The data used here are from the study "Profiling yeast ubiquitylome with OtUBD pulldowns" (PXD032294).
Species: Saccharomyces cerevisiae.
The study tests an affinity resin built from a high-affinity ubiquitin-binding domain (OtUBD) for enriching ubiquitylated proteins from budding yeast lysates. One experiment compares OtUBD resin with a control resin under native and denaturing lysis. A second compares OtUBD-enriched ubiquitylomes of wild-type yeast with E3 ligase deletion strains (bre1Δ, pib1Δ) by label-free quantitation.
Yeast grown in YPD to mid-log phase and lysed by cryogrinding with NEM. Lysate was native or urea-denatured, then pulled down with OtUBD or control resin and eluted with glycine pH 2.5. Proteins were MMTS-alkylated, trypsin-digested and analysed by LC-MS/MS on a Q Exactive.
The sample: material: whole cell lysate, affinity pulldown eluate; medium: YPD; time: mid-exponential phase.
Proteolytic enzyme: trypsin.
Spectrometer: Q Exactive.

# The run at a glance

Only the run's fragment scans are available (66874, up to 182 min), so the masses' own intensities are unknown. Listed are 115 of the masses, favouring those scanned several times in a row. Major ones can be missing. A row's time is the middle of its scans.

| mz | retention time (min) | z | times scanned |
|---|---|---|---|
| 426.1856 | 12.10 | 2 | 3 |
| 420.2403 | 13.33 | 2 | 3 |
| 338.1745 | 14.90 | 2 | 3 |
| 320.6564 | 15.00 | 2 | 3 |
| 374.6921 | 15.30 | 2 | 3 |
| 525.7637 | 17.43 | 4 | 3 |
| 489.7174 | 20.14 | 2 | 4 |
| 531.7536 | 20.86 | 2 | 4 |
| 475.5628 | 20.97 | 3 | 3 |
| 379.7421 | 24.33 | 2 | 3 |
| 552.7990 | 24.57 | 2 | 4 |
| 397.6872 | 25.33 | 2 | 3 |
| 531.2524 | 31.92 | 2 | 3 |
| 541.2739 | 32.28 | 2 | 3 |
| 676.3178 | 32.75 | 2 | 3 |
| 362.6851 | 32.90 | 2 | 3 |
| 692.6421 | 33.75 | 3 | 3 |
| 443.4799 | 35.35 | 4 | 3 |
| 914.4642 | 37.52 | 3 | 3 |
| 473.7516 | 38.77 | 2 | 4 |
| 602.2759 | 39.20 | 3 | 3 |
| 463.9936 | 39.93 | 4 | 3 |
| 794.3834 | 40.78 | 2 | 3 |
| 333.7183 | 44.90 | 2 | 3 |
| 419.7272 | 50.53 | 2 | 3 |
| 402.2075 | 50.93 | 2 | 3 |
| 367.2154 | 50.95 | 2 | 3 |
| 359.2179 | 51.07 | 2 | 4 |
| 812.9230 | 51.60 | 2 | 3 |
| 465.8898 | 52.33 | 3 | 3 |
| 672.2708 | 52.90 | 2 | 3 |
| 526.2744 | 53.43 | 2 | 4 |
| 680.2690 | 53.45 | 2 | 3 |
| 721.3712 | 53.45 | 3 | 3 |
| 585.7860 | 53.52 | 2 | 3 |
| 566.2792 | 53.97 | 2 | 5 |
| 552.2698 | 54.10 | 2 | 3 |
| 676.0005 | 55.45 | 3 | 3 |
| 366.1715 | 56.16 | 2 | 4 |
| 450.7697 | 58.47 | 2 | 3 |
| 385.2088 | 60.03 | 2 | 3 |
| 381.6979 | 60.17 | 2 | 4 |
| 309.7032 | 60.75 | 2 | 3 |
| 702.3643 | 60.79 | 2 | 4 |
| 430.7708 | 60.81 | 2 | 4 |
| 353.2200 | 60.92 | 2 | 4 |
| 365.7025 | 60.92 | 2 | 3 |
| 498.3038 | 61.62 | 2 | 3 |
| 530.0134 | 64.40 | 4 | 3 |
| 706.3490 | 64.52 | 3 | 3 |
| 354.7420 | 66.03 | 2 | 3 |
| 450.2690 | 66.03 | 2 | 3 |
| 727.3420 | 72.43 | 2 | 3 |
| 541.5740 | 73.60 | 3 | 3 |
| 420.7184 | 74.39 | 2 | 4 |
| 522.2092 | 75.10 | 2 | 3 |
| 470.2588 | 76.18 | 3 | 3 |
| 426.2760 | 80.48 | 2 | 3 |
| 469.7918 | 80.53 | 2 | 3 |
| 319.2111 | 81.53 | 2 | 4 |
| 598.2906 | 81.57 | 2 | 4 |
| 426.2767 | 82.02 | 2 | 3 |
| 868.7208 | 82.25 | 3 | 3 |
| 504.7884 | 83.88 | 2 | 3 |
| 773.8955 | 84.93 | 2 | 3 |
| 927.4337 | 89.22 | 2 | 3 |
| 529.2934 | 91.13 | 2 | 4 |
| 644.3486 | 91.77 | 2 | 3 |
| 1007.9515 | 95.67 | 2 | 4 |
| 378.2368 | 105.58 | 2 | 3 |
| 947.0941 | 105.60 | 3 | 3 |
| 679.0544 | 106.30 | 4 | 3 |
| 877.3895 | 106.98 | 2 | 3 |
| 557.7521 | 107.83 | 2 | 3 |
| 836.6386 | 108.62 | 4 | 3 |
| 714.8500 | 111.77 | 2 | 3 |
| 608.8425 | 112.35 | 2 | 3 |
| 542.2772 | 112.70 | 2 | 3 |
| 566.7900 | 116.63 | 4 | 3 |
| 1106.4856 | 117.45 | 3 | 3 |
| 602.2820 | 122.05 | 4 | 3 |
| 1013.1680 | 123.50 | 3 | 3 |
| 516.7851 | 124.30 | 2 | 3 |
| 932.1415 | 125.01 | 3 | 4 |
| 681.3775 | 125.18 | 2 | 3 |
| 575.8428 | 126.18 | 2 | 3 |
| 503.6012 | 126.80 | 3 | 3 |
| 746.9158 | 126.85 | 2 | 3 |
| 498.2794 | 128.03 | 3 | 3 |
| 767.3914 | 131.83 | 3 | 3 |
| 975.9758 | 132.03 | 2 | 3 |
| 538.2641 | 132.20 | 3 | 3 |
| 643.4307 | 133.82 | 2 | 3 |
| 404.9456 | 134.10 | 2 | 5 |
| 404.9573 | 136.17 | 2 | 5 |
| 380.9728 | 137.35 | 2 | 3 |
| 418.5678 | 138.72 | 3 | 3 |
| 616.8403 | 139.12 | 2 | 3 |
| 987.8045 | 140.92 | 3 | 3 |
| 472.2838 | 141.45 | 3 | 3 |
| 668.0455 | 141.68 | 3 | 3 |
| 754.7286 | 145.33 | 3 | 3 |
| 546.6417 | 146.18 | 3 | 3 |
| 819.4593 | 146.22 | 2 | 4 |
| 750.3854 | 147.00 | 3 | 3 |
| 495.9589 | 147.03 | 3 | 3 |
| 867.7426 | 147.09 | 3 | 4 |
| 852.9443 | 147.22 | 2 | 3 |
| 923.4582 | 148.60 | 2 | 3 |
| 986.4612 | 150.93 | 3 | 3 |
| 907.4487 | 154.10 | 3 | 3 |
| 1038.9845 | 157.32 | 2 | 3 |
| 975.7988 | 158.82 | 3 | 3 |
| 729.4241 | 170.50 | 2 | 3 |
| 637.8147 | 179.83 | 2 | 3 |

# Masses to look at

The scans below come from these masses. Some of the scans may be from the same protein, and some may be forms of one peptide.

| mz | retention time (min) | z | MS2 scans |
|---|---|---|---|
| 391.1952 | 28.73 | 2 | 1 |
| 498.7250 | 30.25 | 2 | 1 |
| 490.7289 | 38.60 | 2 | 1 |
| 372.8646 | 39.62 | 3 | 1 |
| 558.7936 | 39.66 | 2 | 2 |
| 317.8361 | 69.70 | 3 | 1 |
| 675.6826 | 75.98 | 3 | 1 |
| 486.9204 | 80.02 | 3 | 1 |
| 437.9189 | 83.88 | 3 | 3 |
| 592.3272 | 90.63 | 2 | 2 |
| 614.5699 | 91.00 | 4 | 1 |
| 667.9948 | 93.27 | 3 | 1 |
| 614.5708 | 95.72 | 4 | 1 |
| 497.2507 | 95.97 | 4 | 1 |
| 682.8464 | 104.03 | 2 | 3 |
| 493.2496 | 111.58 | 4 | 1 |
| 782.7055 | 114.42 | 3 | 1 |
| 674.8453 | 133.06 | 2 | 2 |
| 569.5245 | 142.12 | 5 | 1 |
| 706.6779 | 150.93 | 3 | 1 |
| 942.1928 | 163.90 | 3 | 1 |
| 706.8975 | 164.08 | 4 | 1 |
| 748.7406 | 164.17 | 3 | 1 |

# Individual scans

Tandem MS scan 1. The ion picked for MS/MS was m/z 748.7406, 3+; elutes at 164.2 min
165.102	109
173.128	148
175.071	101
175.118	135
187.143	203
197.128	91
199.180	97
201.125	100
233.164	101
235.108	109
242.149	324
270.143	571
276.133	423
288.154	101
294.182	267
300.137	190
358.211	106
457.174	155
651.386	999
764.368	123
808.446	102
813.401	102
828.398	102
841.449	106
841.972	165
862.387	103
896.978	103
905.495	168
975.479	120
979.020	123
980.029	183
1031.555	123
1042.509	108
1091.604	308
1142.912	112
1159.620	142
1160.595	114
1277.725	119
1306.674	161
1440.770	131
Call: SSIFQIQYLIERDPFLFK
Conf.: 0.90
Source protein: Chromatin structure-remodeling complex protein RSC3 (RSC3, Q06639)
Assigned peaks: 175.071 b2 | 270.143 b3-H2O | 288.154 b3 | 294.182 y2 | 358.211 int. PFL | 651.386 y5 | 896.978 y14-NH3++ | 905.495 y14++ | 979.020 y15++ | 1277.725 y10 | 1440.770 y11

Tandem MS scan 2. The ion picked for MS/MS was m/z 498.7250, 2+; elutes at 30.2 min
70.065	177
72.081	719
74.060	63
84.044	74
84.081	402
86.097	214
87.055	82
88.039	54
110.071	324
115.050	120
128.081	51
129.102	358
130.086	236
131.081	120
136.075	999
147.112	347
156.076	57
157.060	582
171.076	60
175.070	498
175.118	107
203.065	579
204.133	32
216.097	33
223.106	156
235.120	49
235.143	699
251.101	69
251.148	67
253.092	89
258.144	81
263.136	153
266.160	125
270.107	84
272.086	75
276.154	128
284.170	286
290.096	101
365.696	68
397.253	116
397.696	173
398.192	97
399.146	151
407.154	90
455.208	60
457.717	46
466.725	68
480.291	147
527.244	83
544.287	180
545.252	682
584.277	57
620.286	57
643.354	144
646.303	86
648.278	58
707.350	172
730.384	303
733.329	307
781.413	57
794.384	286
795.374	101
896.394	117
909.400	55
Call: SDSYM(+15.99)LHK
Conf.: 0.99
Source protein: 26S proteasome regulatory subunit 8 homolog (RPT6, Q01939)
Assigned peaks: 84.081 Imm-K-NH3 | 86.097 Imm-L/I | 88.039 Imm-D | 110.071 Imm-H | 129.102 y1-H2O | 130.086 y1-NH3 | 136.075 Imm-Y | 147.112 y1 | 175.070 a2 | 203.065 b2 | 266.160 y2-H2O | 272.086 b3-H2O | 284.170 y2 | 290.096 b3 | 365.696 y6-CH4SO++ | 397.253 y3 | 397.696 y6++ | 455.208 y7++ | 466.725 parent-CH4SO++ | 480.291 y4-CH4SO | 544.287 y4 | 643.354 y5-CH4SO | 707.350 y5 | 730.384 y6-CH4SO | 794.384 y6 | 909.400 y7
Likely also present: VYSTPGDEK [z=2] - 263.136 b2 | 276.154 y2 | 545.252 y5 | 646.303 y6 | 733.329 y7 | 896.394 y8

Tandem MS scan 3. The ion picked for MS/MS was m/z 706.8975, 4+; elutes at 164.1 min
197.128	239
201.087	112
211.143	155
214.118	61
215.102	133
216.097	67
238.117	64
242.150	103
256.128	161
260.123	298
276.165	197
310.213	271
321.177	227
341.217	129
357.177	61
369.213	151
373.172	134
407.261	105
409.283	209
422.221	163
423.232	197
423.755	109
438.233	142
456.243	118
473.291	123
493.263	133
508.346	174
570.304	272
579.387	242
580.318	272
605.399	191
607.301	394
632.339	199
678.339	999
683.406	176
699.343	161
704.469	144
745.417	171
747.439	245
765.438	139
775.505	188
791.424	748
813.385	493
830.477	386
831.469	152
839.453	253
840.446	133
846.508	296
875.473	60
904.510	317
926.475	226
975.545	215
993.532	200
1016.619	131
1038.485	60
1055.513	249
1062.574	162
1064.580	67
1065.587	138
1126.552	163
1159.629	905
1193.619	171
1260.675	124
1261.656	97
Call: SATPVPIVVVALQSTTTPSALIANATSSK
Conf.: 0.99
Source protein: Putative proline--tRNA ligase YHR020W (YHR020W, P38708)
Assigned peaks: 197.128 int. PV | 211.143 int. PI | 216.097 int. QS | 238.117 int. PSA-H2O | 242.150 int. LQ | 256.128 int. PSA | 260.123 b3 | 310.213 int. VPI | 321.177 y3 | 357.177 b4 | 369.213 int. ATPV | 407.261 int. PVPI | 409.283 int. VPIV | 422.221 y4 | 438.233 b5-H2O | 456.243 b5 | 493.263 y5 | 508.346 int. PIVVV | 579.387 int. PIVVVA | 580.318 y12++ | 605.399 int. PVPIVV | 607.301 y6 | 678.339 y7 | 747.439 b8-H2O | 791.424 y8 | 846.508 b9-H2O | 904.510 y9 | 975.545 y10 | 1016.619 b11-H2O | 1062.574 y11 | 1159.629 y12 | 1260.675 y13

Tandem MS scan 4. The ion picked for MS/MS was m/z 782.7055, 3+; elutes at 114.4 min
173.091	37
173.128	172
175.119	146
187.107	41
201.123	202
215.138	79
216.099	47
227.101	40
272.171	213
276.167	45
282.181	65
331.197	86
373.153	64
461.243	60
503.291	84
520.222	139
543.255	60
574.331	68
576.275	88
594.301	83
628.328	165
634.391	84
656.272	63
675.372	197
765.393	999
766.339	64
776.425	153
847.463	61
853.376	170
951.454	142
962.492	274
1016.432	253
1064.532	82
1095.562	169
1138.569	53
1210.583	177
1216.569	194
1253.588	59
Call: SLYEYQLDDSGIDATTAQVTR
Conf.: 0.90
Source protein: Quinidine resistance protein 3 (QDR3, P38227)
Assigned peaks: 173.128 a2 | 175.119 y1 | 201.123 b2 | 276.167 y2 | 503.291 y4 | 574.331 y5 | 675.372 y6 | 766.339 b6-H2O | 776.425 y7 | 847.463 y8 | 962.492 y9

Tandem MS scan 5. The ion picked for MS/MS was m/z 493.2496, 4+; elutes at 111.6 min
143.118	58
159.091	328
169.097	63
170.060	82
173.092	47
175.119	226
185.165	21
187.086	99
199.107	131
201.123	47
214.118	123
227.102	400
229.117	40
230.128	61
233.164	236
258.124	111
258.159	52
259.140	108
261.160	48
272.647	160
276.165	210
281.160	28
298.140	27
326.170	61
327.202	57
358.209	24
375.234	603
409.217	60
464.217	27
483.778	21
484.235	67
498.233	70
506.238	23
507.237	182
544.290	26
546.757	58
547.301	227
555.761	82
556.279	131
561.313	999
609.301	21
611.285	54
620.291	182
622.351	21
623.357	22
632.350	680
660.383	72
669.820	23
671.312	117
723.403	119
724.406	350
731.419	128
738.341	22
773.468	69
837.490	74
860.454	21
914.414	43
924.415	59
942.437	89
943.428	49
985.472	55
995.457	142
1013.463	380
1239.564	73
Call: EKDHVEGFAPEVAWVTR
Conf.: 0.99
Source protein: Putative proline--tRNA ligase YHR020W (YHR020W, P38708)
Assigned peaks: 159.091 Imm-W | 169.097 int. AP | 175.119 y1 | 187.086 b3++ | 199.107 int. PE-CO | 201.123 int. VT | 227.102 int. PE | 229.117 int. VE | 230.128 int. AW-CO | 258.124 int. AW | 258.159 y2-H2O | 259.140 y2-NH3 | 272.647 y4-NH3++ | 276.165 y2 | 281.160 y4++ | 298.140 int. APE | 326.170 int. PEV | 358.209 y3-NH3 | 375.234 y3 | 498.233 b9-H2O++ | 507.237 b9++ | 544.290 y4-NH3 | 546.757 b10-H2O++ | 555.761 b10++ | 561.313 y4 | 609.301 b5 | 611.285 b11-H2O++ | 620.291 b11++ | 632.350 y5 | 669.820 b12++ | 731.419 y6 | 738.341 b6 | 860.454 y7 | 924.415 b8-H2O | 942.437 b8 | 985.472 a9 | 995.457 b9-H2O | 1013.463 b9 | 1239.564 b11

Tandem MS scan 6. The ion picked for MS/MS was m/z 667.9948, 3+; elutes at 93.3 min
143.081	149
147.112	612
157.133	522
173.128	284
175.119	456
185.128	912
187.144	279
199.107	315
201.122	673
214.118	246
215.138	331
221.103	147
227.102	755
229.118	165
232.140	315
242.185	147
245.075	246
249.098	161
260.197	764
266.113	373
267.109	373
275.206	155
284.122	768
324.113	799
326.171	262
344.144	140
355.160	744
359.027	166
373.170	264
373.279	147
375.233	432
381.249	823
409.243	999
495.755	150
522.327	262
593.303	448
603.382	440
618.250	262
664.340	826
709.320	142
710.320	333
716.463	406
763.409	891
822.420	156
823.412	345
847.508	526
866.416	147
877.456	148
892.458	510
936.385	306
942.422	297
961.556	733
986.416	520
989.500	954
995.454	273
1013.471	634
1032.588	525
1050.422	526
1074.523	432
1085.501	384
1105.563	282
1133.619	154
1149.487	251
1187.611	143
Compared with scan 5, the neutral mass is about 31.99 Da heavier. Shared peaks include that scan's b8, b9, y1 and y3. Shifted by that mass: that scan's y4 to 593.303, y5 to 664.340, y6 to 763.409, y7 to 892.458.
Call: EKDHVEGFAPEVAW(+31.99)VTR
Conf.: 0.90
Source protein: Putative proline--tRNA ligase YHR020W (YHR020W, P38708)
Assigned peaks: 175.119 y1 | 326.171 int. PEV | 355.160 b3-H2O | 373.170 b3 | 375.233 y3 | 593.303 y4 | 664.340 y5 | 763.409 y6 | 892.458 y7 | 942.422 b8 | 989.500 y8 | 995.454 b9-H2O | 1013.471 b9

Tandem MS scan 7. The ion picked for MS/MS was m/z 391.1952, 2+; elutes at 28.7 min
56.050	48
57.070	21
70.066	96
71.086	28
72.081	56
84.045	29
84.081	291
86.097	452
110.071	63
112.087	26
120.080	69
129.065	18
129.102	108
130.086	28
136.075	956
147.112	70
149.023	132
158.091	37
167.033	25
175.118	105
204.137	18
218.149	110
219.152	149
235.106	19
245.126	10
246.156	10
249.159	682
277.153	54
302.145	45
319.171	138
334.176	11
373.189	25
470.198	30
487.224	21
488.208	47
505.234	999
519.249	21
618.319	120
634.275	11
Call: YIGEGSR
Conf.: 0.99
Source protein: 26S proteasome regulatory subunit 8 homolog (RPT6, Q01939)
Assigned peaks: 84.045 Imm-E-H2O | 86.097 Imm-L/I | 112.087 Imm-R-NH3 | 136.075 Imm-Y | 158.091 y1-NH3 | 175.118 y1 | 245.126 y2-NH3 | 249.159 a2 | 277.153 b2 | 302.145 y3-NH3 | 319.171 y3 | 334.176 b3 | 487.224 y5-H2O | 488.208 y5-NH3 | 505.234 y5 | 618.319 y6

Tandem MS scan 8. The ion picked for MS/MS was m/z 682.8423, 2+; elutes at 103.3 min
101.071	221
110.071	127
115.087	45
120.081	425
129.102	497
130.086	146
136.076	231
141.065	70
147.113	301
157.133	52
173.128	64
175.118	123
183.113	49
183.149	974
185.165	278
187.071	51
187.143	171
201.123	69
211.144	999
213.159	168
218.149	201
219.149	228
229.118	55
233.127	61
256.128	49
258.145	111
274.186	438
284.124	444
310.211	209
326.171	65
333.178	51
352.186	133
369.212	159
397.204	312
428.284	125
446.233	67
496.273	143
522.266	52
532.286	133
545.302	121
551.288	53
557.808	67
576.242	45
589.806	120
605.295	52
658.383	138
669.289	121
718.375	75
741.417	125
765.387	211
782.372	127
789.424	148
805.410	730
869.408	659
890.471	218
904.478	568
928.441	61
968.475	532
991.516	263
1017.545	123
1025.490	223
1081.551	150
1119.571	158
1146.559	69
Call: ADPLVSLM(+15.99)M(+15.99)VEK
Conf.: 0.99
Source protein: 26S proteasome regulatory subunit 8 homolog (RPT6, Q01939)
Assigned peaks: 129.102 y1-H2O | 130.086 y1-NH3 | 147.113 y1 | 187.071 b2 | 256.128 a3 | 258.145 y2-H2O | 284.124 b3 | 310.211 int. PLV | 326.171 int. DPL | 369.212 a4 | 397.204 b4 | 496.273 b5 | 522.266 y4 | 532.286 y9-H2O++ | 557.808 y10-CH4SO++ | 589.806 y10++ | 605.295 y5-CH4SO | 669.289 y5 | 718.375 y6-CH4SO | 782.372 y6 | 805.410 y7-CH4SO | 869.408 y7 | 904.478 y8-CH4SO | 968.475 y8 | 1081.551 y9
Likely also present: FVQTTMLVGDVR [z=2] - 175.118 y1 | 274.186 y2 | 446.233 y4 | 545.302 y5 | 658.383 y6 | 789.424 y7 | 890.471 y8 | 991.516 y9 | 1119.571 y10

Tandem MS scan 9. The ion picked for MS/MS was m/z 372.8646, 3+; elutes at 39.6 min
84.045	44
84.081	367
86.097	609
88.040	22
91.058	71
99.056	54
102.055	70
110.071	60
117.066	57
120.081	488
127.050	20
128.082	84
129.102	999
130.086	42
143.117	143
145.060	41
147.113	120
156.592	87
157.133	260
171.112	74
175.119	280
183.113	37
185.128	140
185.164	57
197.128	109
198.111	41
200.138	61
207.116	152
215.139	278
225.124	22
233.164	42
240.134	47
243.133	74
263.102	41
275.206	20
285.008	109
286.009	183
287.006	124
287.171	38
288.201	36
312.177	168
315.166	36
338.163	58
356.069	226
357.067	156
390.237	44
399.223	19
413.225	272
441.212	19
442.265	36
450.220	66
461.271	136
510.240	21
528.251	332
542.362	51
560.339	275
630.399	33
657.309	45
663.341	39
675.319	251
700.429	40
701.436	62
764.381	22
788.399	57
Call: AKELFDTHR
Conf.: 0.98
Source protein: Putative proline--tRNA ligase YHR020W (YHR020W, P38708)
Assigned peaks: 84.045 Imm-E-H2O | 84.081 Imm-K-NH3 | 86.097 Imm-L/I | 88.040 Imm-D | 102.055 Imm-E | 110.071 Imm-H | 120.081 Imm-F | 156.592 y2++ | 175.119 y1 | 183.113 b2-NH3 | 198.111 y3-H2O++ | 200.138 b2 | 207.116 y3++ | 312.177 y2 | 338.163 y5++ | 413.225 y3 | 442.265 b4 | 450.220 y7-H2O++ | 510.240 y4-H2O | 528.251 y4 | 657.309 y5-H2O | 675.319 y5 | 788.399 y6

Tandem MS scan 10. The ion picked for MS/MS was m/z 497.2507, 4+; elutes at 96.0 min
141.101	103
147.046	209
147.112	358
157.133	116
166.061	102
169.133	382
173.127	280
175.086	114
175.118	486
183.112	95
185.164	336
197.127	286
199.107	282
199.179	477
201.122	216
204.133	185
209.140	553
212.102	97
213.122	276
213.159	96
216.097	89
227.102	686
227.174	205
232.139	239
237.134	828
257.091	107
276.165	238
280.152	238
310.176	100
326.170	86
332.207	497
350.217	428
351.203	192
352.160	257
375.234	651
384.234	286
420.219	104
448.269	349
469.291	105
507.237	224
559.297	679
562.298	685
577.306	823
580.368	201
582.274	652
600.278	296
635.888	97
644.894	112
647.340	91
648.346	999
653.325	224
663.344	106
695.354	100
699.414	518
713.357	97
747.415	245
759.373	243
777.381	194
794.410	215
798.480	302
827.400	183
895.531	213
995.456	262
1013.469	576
Call: EKDHVEGFAPEVAW(+15.99)VTR
Conf.: 0.40
Source protein: Putative proline--tRNA ligase YHR020W (YHR020W, P38708), if the peptide is right
Assigned peaks: 175.118 y1 | 276.165 y2 | 280.152 y4-H2O++ | 326.170 int. PEV | 352.160 int. DHV | 375.234 y3 | 507.237 b9++ | 559.297 y4-H2O | 577.306 y4 | 648.346 y5 | 747.415 y6 | 995.456 b9-H2O | 1013.469 b9

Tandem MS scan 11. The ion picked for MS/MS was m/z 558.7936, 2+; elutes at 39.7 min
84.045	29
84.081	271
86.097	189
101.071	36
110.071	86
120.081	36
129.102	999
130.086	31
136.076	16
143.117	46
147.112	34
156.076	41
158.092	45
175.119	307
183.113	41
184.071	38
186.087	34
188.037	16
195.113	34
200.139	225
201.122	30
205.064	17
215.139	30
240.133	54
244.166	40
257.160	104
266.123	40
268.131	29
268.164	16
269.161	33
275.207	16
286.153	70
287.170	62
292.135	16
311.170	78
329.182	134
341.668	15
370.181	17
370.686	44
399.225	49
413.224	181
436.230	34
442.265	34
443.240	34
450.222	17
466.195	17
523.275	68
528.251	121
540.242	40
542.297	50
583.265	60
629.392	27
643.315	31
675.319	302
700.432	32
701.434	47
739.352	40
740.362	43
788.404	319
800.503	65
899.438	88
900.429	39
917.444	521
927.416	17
The same neutral mass as scan 9, in a different charge state and at about the same time. Shared peaks include scan 9's b2, b4, y1, y3, y4, y5 and y6.
Call: AKELFDTHR
Conf.: 0.99
Source protein: Putative proline--tRNA ligase YHR020W (YHR020W, P38708)
Assigned peaks: 84.045 Imm-E-H2O | 84.081 Imm-K-NH3 | 86.097 Imm-L/I | 110.071 Imm-H | 120.081 Imm-F | 158.092 y1-NH3 | 175.119 y1 | 183.113 b2-NH3 | 200.139 b2 | 311.170 b3-H2O | 329.182 b3 | 413.224 y3 | 442.265 b4 | 450.222 y7-H2O++ | 523.275 y8++ | 528.251 y4 | 675.319 y5 | 788.404 y6 | 899.438 y7-H2O | 917.444 y7

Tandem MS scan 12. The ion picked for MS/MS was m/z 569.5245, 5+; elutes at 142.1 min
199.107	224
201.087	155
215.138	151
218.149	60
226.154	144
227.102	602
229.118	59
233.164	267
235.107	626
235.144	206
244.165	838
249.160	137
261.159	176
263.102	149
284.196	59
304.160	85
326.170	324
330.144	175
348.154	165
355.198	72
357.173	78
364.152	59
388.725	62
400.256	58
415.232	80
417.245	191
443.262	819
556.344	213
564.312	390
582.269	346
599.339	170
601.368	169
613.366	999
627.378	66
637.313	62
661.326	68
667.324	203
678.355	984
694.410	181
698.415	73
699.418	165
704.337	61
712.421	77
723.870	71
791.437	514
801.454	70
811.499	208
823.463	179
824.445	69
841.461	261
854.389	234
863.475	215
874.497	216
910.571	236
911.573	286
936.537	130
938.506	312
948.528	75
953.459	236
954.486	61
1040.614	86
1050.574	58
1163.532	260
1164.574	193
Call: EIKEVIELPVKHPELFESLGIAQPK
Conf.: 0.90
Source protein: 26S proteasome regulatory subunit 8 homolog (RPT6, Q01939)
Assigned peaks: 215.138 a2 | 226.154 y2-H2O | 244.165 y2 | 284.196 int. LGI | 355.198 y3-NH3 | 364.152 int. FES | 443.262 y4 | 556.344 y5 | 599.339 b5 | 613.366 y6 | 694.410 b6-H2O | 712.421 b6 | 824.445 b7-NH3 | 841.461 b7 | 936.537 b8-H2O | 948.528 parent+++ | 1050.574 b18-H2O++

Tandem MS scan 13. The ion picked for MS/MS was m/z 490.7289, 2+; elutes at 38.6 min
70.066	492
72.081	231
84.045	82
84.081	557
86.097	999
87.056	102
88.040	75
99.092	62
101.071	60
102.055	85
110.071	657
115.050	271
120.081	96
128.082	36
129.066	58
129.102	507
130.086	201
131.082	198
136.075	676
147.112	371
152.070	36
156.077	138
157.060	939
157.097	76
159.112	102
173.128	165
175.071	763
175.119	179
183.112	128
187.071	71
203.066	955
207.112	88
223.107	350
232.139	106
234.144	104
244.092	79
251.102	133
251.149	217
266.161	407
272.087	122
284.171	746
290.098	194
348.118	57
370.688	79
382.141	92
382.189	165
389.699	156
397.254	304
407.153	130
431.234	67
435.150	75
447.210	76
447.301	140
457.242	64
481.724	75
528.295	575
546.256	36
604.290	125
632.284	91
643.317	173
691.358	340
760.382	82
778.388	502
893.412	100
Against scan 2, the neutral mass is about 15.99 Da lighter. The peaks in common include scan 2's b2, b3, y1, y2 and y3. Moved by the same mass, divided by the ion's charge: that scan's y4 to 528.295, y5 to 691.358, y6 to 778.388, y6++ to 389.699, y7 to 893.412.
Call: SDSYMLHK
Conf.: 0.99
Source protein: 26S proteasome regulatory subunit 8 homolog (RPT6, Q01939)
Assigned peaks: 84.081 Imm-K-NH3 | 86.097 Imm-L/I | 88.040 Imm-D | 110.071 Imm-H | 129.102 y1-H2O | 130.086 y1-NH3 | 136.075 Imm-Y | 147.112 y1 | 175.071 a2 | 203.066 b2 | 223.107 int. SY-CO | 251.102 int. SY | 251.149 int. LH | 266.161 y2-H2O | 272.087 b3-H2O | 284.171 y2 | 290.098 b3 | 382.141 int. SYM | 382.189 int. MLH | 389.699 y6++ | 397.254 y3 | 435.150 b4-H2O | 447.210 y7++ | 481.724 parent-H2O++ | 528.295 y4 | 691.358 y5 | 760.382 y6-H2O | 778.388 y6 | 893.412 y7

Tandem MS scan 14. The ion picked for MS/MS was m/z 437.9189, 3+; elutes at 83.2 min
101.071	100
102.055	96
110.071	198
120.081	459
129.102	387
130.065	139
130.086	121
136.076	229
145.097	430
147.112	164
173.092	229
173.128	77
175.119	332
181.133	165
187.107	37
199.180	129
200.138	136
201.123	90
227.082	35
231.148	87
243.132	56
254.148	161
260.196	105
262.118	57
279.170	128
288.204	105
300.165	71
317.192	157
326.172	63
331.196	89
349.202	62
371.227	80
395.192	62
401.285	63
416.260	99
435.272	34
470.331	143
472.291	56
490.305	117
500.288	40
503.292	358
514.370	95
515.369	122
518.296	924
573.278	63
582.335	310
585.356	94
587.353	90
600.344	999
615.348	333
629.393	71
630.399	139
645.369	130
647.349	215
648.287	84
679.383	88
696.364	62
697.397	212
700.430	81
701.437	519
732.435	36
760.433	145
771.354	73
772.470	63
Call: KIEFPPPSVAAR
Conf.: 0.99
Source protein: 26S proteasome regulatory subunit 8 homolog (RPT6, Q01939)
Assigned peaks: 102.055 Imm-E | 120.081 Imm-F | 175.119 y1 | 187.107 int. SV | 243.132 int. IE | 300.165 y3-NH3 | 317.192 y3 | 349.202 y7++ | 371.227 b3 | 416.260 y4 | 500.288 b4-H2O | 503.292 y5 | 518.296 b4 | 582.335 y6-H2O | 587.353 a5 | 600.344 y6 | 615.348 b5 | 679.383 y7-H2O | 697.397 y7

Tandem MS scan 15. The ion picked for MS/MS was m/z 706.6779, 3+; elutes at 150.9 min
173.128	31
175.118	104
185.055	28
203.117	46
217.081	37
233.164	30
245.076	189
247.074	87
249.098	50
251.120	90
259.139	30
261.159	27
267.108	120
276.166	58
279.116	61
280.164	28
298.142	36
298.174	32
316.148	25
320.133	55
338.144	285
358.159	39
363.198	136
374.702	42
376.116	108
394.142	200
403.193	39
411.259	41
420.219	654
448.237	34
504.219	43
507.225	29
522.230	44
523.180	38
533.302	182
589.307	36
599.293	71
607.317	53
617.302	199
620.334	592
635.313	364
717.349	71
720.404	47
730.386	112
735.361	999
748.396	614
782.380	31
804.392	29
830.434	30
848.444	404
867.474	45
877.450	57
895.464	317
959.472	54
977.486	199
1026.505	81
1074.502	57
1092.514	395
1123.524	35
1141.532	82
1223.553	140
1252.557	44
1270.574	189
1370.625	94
Call: EHAPSIIFMDEIDSIGSTR
Conf.: 0.99
Source protein: 26S proteasome regulatory subunit 8 homolog (RPT6, Q01939)
Assigned peaks: 175.118 y1 | 217.081 int. DE-CO | 233.164 int. IF-CO | 245.076 int. DE | 247.074 int. MD | 249.098 b2-H2O | 251.120 int. FM-CO | 259.139 y2-NH3 | 261.159 int. IF | 267.108 b2 | 276.166 y2 | 279.116 int. FM | 280.164 int. PSI-H2O | 298.174 int. PSI | 316.148 int. IDS | 320.133 b3-H2O | 338.144 b3 | 358.159 int. DEI | 363.198 y3 | 374.702 b7++ | 376.116 int. MDE | 394.142 int. FMD | 403.193 y4-NH3 | 411.259 int. PSII | 420.219 y4 | 448.237 b8++ | 504.219 b5-H2O | 507.225 int. IFMD | 522.230 b5 | 533.302 y5 | 607.317 a6 | 617.302 b6-H2O | 620.334 y6 | 635.313 b6 | 717.349 y7-H2O | 720.404 a7 | 730.386 b7-H2O | 735.361 y7 | 748.396 b7 | 830.434 y8-H2O | 848.444 y8 | 867.474 a8 | 877.450 b8-H2O | 895.464 b8 | 959.472 y9-H2O | 977.486 y9 | 1026.505 b9 | 1074.502 y10-H2O | 1092.514 y10 | 1123.524 b10-H2O | 1141.532 b10 | 1223.553 y11 | 1252.557 b11-H2O | 1270.574 b11 | 1370.625 y12

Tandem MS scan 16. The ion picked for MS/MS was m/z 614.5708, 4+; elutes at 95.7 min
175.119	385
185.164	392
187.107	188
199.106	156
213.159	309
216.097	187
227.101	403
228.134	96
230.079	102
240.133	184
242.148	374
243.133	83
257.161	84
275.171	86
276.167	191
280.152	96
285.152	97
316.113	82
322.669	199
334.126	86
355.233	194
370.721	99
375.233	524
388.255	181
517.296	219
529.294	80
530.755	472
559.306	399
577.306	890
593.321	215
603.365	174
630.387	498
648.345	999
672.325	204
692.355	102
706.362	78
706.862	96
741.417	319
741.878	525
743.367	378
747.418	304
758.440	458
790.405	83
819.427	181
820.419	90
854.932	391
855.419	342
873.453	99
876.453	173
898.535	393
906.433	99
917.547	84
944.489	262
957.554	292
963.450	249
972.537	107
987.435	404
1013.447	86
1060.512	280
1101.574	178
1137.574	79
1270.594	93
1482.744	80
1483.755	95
Compared with scan 5, the neutral mass is about 485.28 Da heavier. Shared peaks include that scan's y1, y2 and y3.
Call: VLEKEKDHVEGFAPEVAW(+15.99)VTR
Conf.: 0.90
Source protein: Putative proline--tRNA ligase YHR020W (YHR020W, P38708)
Assigned peaks: 175.119 y1 | 185.164 a2 | 213.159 b2 | 276.167 y2 | 280.152 y4-H2O++ | 375.233 y3 | 577.306 y4 | 648.345 y5 | 706.362 b12++ | 706.862 b12++ isotope | 741.878 b13++ | 747.418 y6 | 790.405 b14++ | 854.932 b15++ | 876.453 y7 | 1482.744 b13 | 1483.755 b13 isotope

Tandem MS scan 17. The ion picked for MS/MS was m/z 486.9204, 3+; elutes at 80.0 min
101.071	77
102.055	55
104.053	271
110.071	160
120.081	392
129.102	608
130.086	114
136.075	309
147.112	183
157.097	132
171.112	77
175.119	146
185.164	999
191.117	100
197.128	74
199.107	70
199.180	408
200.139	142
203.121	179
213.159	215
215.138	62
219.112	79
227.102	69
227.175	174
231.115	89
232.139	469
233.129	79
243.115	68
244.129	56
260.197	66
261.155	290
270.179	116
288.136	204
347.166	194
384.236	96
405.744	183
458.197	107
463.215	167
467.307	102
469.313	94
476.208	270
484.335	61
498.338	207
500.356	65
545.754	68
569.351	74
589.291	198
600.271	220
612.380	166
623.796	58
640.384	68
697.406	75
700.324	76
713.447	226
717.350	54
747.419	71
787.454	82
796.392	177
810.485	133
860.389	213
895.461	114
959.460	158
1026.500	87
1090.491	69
Call: VIGVMVM(+15.99)IHSDNK
Conf.: 0.99
Source protein: Putative proline--tRNA ligase YHR020W (YHR020W, P38708)
Assigned peaks: 104.053 Imm-M | 110.071 Imm-H | 129.102 y1-H2O | 130.086 y1-NH3 | 147.112 y1 | 185.164 a2 | 213.159 b2 | 244.129 y2-NH3 | 261.155 y2 | 270.179 b3 | 288.136 int. GVM | 463.215 y4 | 545.754 y9++ | 600.271 y5 | 623.796 y11++ | 796.392 y7-CH4SO | 860.389 y7 | 895.461 y8-CH4SO | 959.460 y8 | 1026.500 y9-CH4SO | 1090.491 y9

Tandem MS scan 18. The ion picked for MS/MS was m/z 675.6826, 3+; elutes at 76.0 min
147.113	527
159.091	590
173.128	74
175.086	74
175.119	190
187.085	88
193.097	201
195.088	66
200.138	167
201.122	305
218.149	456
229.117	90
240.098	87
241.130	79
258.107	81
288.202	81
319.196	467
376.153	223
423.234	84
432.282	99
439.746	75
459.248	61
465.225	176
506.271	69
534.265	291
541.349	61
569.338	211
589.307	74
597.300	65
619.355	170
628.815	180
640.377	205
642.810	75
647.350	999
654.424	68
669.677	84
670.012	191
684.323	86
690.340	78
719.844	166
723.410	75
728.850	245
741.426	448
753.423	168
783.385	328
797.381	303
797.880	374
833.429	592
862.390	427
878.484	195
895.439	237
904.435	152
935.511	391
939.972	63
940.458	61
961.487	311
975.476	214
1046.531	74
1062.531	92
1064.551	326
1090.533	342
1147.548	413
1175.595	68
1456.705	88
Call: TREFLWQEGHTAHLTAK
Conf.: 0.99
Source protein: Putative proline--tRNA ligase YHR020W (YHR020W, P38708)
Assigned peaks: 147.113 y1 | 159.091 Imm-W | 195.088 int. GH | 200.138 y2-H2O | 201.122 y2-NH3 | 218.149 y2 | 240.098 int. QE-H2O | 241.130 b2-NH3 | 258.107 int. QE | 319.196 y3 | 423.234 int. TAHL | 432.282 y4 | 439.746 y8++ | 459.248 y9-H2O++ | 506.271 a4 | 534.265 b4 | 569.338 y5 | 619.355 a5 | 640.377 y6 | 642.810 b10++ | 647.350 b5 | 669.677 parent-H2O+++ | 670.012 parent-NH3+++ | 684.323 b11-H2O++ | 719.844 b12-H2O++ | 723.410 y7-H2O | 728.850 b12++ | 741.426 y7 | 797.381 b13++ | 797.880 b13++ isotope | 833.429 b6 | 878.484 y8 | 895.439 b15-H2O++ | 904.435 b15++ | 935.511 y9 | 939.972 b16++ | 961.487 b7 | 1046.531 y10-H2O | 1062.531 a8 | 1064.551 y10 | 1090.533 b8 | 1147.548 b9 | 1456.705 b12

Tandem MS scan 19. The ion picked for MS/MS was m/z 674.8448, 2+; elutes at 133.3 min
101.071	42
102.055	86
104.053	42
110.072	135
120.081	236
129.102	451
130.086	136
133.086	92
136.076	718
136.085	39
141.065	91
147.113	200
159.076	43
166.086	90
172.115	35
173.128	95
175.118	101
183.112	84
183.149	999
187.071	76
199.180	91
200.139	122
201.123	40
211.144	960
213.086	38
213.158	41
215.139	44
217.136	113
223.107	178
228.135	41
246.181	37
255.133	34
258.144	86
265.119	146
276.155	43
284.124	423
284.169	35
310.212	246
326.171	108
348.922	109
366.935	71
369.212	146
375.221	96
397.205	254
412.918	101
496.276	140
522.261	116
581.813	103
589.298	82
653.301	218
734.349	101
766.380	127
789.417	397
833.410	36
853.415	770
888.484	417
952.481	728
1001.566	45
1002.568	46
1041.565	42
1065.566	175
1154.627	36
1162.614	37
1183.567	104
Relative to scan 8, this peptide measures about 16.00 Da lighter. Recurring here: that scan's b2, b3, b4, b5, y1 and y4. Moved by the same mass: scan 8's y5 to 653.301, y6 to 766.380, y7 to 853.415, y8 to 952.481, y9 to 1065.566.
Call: ADPLVSLMM(+15.99)VEK
Conf.: 0.95
Source protein: 26S proteasome regulatory subunit 8 homolog (RPT6, Q01939)
Assigned peaks: 102.055 Imm-E | 104.053 Imm-M | 129.102 y1-H2O | 130.086 y1-NH3 | 147.113 y1 | 159.076 a2 | 187.071 b2 | 258.144 y2-H2O | 276.155 y2 | 284.124 b3 | 310.212 int. PLV | 326.171 int. DPL | 369.212 a4 | 375.221 y3 | 397.205 b4 | 496.276 b5 | 522.261 y4 | 581.813 y10++ | 589.298 y5-CH4SO | 653.301 y5 | 766.380 y6 | 789.417 y7-CH4SO | 853.415 y7 | 888.484 y8-CH4SO | 952.481 y8 | 1001.566 y9-CH4SO | 1002.568 y9-CH4SO isotope | 1065.566 y9 | 1162.614 y10

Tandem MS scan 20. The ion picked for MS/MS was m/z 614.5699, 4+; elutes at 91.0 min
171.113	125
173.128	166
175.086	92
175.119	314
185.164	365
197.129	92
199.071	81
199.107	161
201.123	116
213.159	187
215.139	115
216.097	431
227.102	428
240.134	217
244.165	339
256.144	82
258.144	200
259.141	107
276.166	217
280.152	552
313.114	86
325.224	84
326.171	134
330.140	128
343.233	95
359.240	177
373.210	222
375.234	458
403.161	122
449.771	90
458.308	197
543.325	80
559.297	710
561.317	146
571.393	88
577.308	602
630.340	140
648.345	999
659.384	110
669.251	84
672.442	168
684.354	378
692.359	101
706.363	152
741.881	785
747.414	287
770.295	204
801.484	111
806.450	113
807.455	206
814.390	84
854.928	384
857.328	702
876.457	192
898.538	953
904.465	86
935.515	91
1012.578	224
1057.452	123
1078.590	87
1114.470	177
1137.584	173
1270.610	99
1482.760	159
The same precursor as scan 16, but 5 min earlier. The peaks in common include scan 16's b15++, y1, y2, y3, y4, y5, y6 and y7.
Call: VLEKEKDHVEGFAPEVAW(+15.99)VTR
Conf.: 0.75
Source protein: Putative proline--tRNA ligase YHR020W (YHR020W, P38708), if the peptide is right
Assigned peaks: 171.113 int. VA | 173.128 int. VT-CO | 175.119 y1 | 185.164 a2 | 199.107 int. PE-CO | 201.123 int. VT | 213.159 b2 | 227.102 int. PE | 240.134 int. EK-H2O | 258.144 int. EK | 259.141 y2-NH3 | 276.166 y2 | 280.152 y4-H2O++ | 326.171 int. PEV | 375.234 y3 | 559.297 y4-H2O | 577.308 y4 | 630.340 y5-H2O | 648.345 y5 | 706.363 b12++ | 741.881 b13++ | 747.414 y6 | 854.928 b15++ | 876.457 y7 | 904.465 b16++ | 1078.590 b9 | 1482.760 b13

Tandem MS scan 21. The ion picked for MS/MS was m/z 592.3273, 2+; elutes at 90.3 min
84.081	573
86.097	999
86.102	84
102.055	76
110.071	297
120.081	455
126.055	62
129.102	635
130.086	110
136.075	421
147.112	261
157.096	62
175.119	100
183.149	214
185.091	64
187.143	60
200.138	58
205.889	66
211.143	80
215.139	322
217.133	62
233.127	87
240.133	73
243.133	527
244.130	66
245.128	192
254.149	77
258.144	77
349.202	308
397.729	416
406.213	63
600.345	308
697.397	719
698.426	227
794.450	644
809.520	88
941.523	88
Compared with scan 14, the neutral mass is about 128.09 Da lighter. Recurring here: that scan's y1, y6, y7 and y7++. Moved by the same mass: scan 14's b3 to 243.133 (b2 here).
Call: IEFPPPSVAAR
Conf.: 0.99
Source protein: 26S proteasome regulatory subunit 8 homolog (RPT6, Q01939)
Assigned peaks: 86.097 Imm-L/I | 102.055 Imm-E | 120.081 Imm-F | 157.096 int. PS-CO | 175.119 y1 | 185.091 int. PS | 215.139 a2 | 217.133 int. FP-CO | 240.133 int. SVA-H2O | 243.133 b2 | 245.128 int. FP | 258.144 int. SVA | 349.202 y7++ | 397.729 y8++ | 600.345 y6 | 697.397 y7 | 794.450 y8 | 941.523 y9

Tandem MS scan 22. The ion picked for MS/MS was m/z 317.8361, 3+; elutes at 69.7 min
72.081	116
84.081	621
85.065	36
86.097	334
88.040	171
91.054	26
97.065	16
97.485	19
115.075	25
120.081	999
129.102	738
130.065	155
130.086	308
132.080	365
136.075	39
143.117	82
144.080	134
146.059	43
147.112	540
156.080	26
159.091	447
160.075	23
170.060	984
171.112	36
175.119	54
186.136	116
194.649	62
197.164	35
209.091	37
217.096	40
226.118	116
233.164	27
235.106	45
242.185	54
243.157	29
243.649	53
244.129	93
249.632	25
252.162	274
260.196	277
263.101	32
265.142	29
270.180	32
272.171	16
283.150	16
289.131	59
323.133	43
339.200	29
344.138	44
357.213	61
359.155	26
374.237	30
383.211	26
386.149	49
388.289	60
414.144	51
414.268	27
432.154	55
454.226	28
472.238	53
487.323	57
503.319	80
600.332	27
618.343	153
Call: WFDDKIK
Conf.: 0.99
Source protein: Putative proline--tRNA ligase YHR020W (YHR020W, P38708)
Assigned peaks: 84.081 Imm-K-NH3 | 86.097 Imm-L/I | 88.040 Imm-D | 120.081 Imm-F | 129.102 y1-H2O | 130.086 y1-NH3 | 147.112 y1 | 159.091 Imm-W | 186.136 y3-NH3++ | 194.649 y3++ | 235.106 int. FD-CO | 242.185 y2-H2O | 243.157 y4-H2O++ | 243.649 y4-NH3++ | 244.129 int. DK | 252.162 y4++ | 260.196 y2 | 263.101 int. FD | 357.213 int. DKI | 359.155 int. DDK | 383.211 y6++ | 388.289 y3 | 472.238 int. DDKI | 503.319 y4 | 600.332 y5-H2O | 618.343 y5

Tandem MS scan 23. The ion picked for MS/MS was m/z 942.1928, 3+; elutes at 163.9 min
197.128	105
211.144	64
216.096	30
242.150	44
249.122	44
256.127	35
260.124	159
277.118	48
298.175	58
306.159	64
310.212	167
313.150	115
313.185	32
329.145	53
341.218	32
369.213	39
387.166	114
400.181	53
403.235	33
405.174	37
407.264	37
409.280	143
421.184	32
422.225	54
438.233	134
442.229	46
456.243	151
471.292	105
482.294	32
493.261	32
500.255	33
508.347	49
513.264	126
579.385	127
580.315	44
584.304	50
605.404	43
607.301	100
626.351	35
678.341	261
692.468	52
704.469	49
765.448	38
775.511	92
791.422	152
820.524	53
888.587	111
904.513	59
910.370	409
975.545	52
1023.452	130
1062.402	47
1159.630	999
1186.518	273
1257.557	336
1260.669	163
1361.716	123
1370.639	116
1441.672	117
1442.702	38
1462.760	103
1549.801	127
The same neutral mass as scan 3, at another charge and at about the same time. Recurring here: that scan's y6, y7, y8, y9, y10, y12, y12++ and y13.
Call: SATPVPIVVVALQSTTTPSALIANATSSK
Conf.: 0.99
Source protein: Putative proline--tRNA ligase YHR020W (YHR020W, P38708)
Assigned peaks: 197.128 int. PV | 211.144 int. PI | 216.096 int. QS | 242.150 int. LQ | 256.127 int. PSA | 260.124 b3 | 298.175 int. TPV | 310.212 int. VPI | 313.185 int. ALQ | 369.213 int. ATPV | 407.264 int. PVPI | 409.280 int. VPIV | 422.225 y4 | 438.233 b5-H2O | 456.243 b5 | 482.294 int. PSALI | 493.261 y5 | 508.347 int. PIVVV | 579.385 int. PIVVVA | 580.315 y12++ | 605.404 int. PVPIVV | 607.301 y6 | 678.341 y7 | 765.448 b8 | 791.422 y8 | 904.513 y9 | 975.545 y10 | 1159.630 y12 | 1260.669 y13 | 1361.716 y14 | 1462.760 y15 | 1549.801 y16

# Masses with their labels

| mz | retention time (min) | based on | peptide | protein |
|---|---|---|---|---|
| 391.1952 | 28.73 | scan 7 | YIGEGSR | RPT6 |
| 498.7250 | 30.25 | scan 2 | SDSYM(+15.99)LHK | RPT6 |
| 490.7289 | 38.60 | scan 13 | SDSYMLHK | RPT6 |
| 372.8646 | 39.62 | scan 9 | AKELFDTHR | YHR020W |
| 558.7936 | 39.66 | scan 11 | AKELFDTHR | YHR020W |
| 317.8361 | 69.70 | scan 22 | WFDDKIK | YHR020W |
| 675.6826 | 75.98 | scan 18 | TREFLWQEGHTAHLTAK | YHR020W |
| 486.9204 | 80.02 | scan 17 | VIGVMVM(+15.99)IHSDNK | YHR020W |
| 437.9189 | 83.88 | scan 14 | KIEFPPPSVAAR | RPT6 |
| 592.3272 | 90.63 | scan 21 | IEFPPPSVAAR | RPT6 |
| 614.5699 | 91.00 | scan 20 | VLEKEKDHVEGFAPEVAW(+15.99)VTR (uncertain) | YHR020W, if the peptide is right |
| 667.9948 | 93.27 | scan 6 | EKDHVEGFAPEVAW(+31.99)VTR | YHR020W |
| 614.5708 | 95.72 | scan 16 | VLEKEKDHVEGFAPEVAW(+15.99)VTR | YHR020W |
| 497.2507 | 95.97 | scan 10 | EKDHVEGFAPEVAW(+15.99)VTR (only a guess) | YHR020W, if the peptide is right |
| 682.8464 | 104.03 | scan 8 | ADPLVSLM(+15.99)M(+15.99)VEK | RPT6 |
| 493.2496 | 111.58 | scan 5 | EKDHVEGFAPEVAWVTR | YHR020W |
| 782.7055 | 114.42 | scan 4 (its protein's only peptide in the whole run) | SLYEYQLDDSGIDATTAQVTR | QDR3 (rests on one peptide) |
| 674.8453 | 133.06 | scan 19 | ADPLVSLMM(+15.99)VEK | RPT6 |
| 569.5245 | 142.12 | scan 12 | EIKEVIELPVKHPELFESLGIAQPK | RPT6 |
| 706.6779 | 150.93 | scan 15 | EHAPSIIFMDEIDSIGSTR | RPT6 |
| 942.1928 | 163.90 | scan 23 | SATPVPIVVVALQSTTTPSALIANATSSK | YHR020W |
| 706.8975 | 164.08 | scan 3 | SATPVPIVVVALQSTTTPSALIANATSSK | YHR020W |
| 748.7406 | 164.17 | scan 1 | SSIFQIQYLIERDPFLFK | RSC3 |

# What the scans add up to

- Scans 2, 7, 8, 12, 13, 14, 15, 19 and 21: 7 peptides of 26S proteasome regulatory subunit 8 homolog (RPT6, Q01939). These scans cover residues 117-124, 130-141, 159-183, 222-228, 239-257 and 313-324 of its 405 residues.
- Scans 3, 5, 6, 9, 11, 16, 17, 18, 22 and 23: 7 peptides of Putative proline--tRNA ligase YHR020W (YHR020W, P38708). These scans cover residues 36-64, 234-240, 257-277, 335-351, 451-463 and 588-596 of its 688 residues. Scans 10 and 20 may belong here too.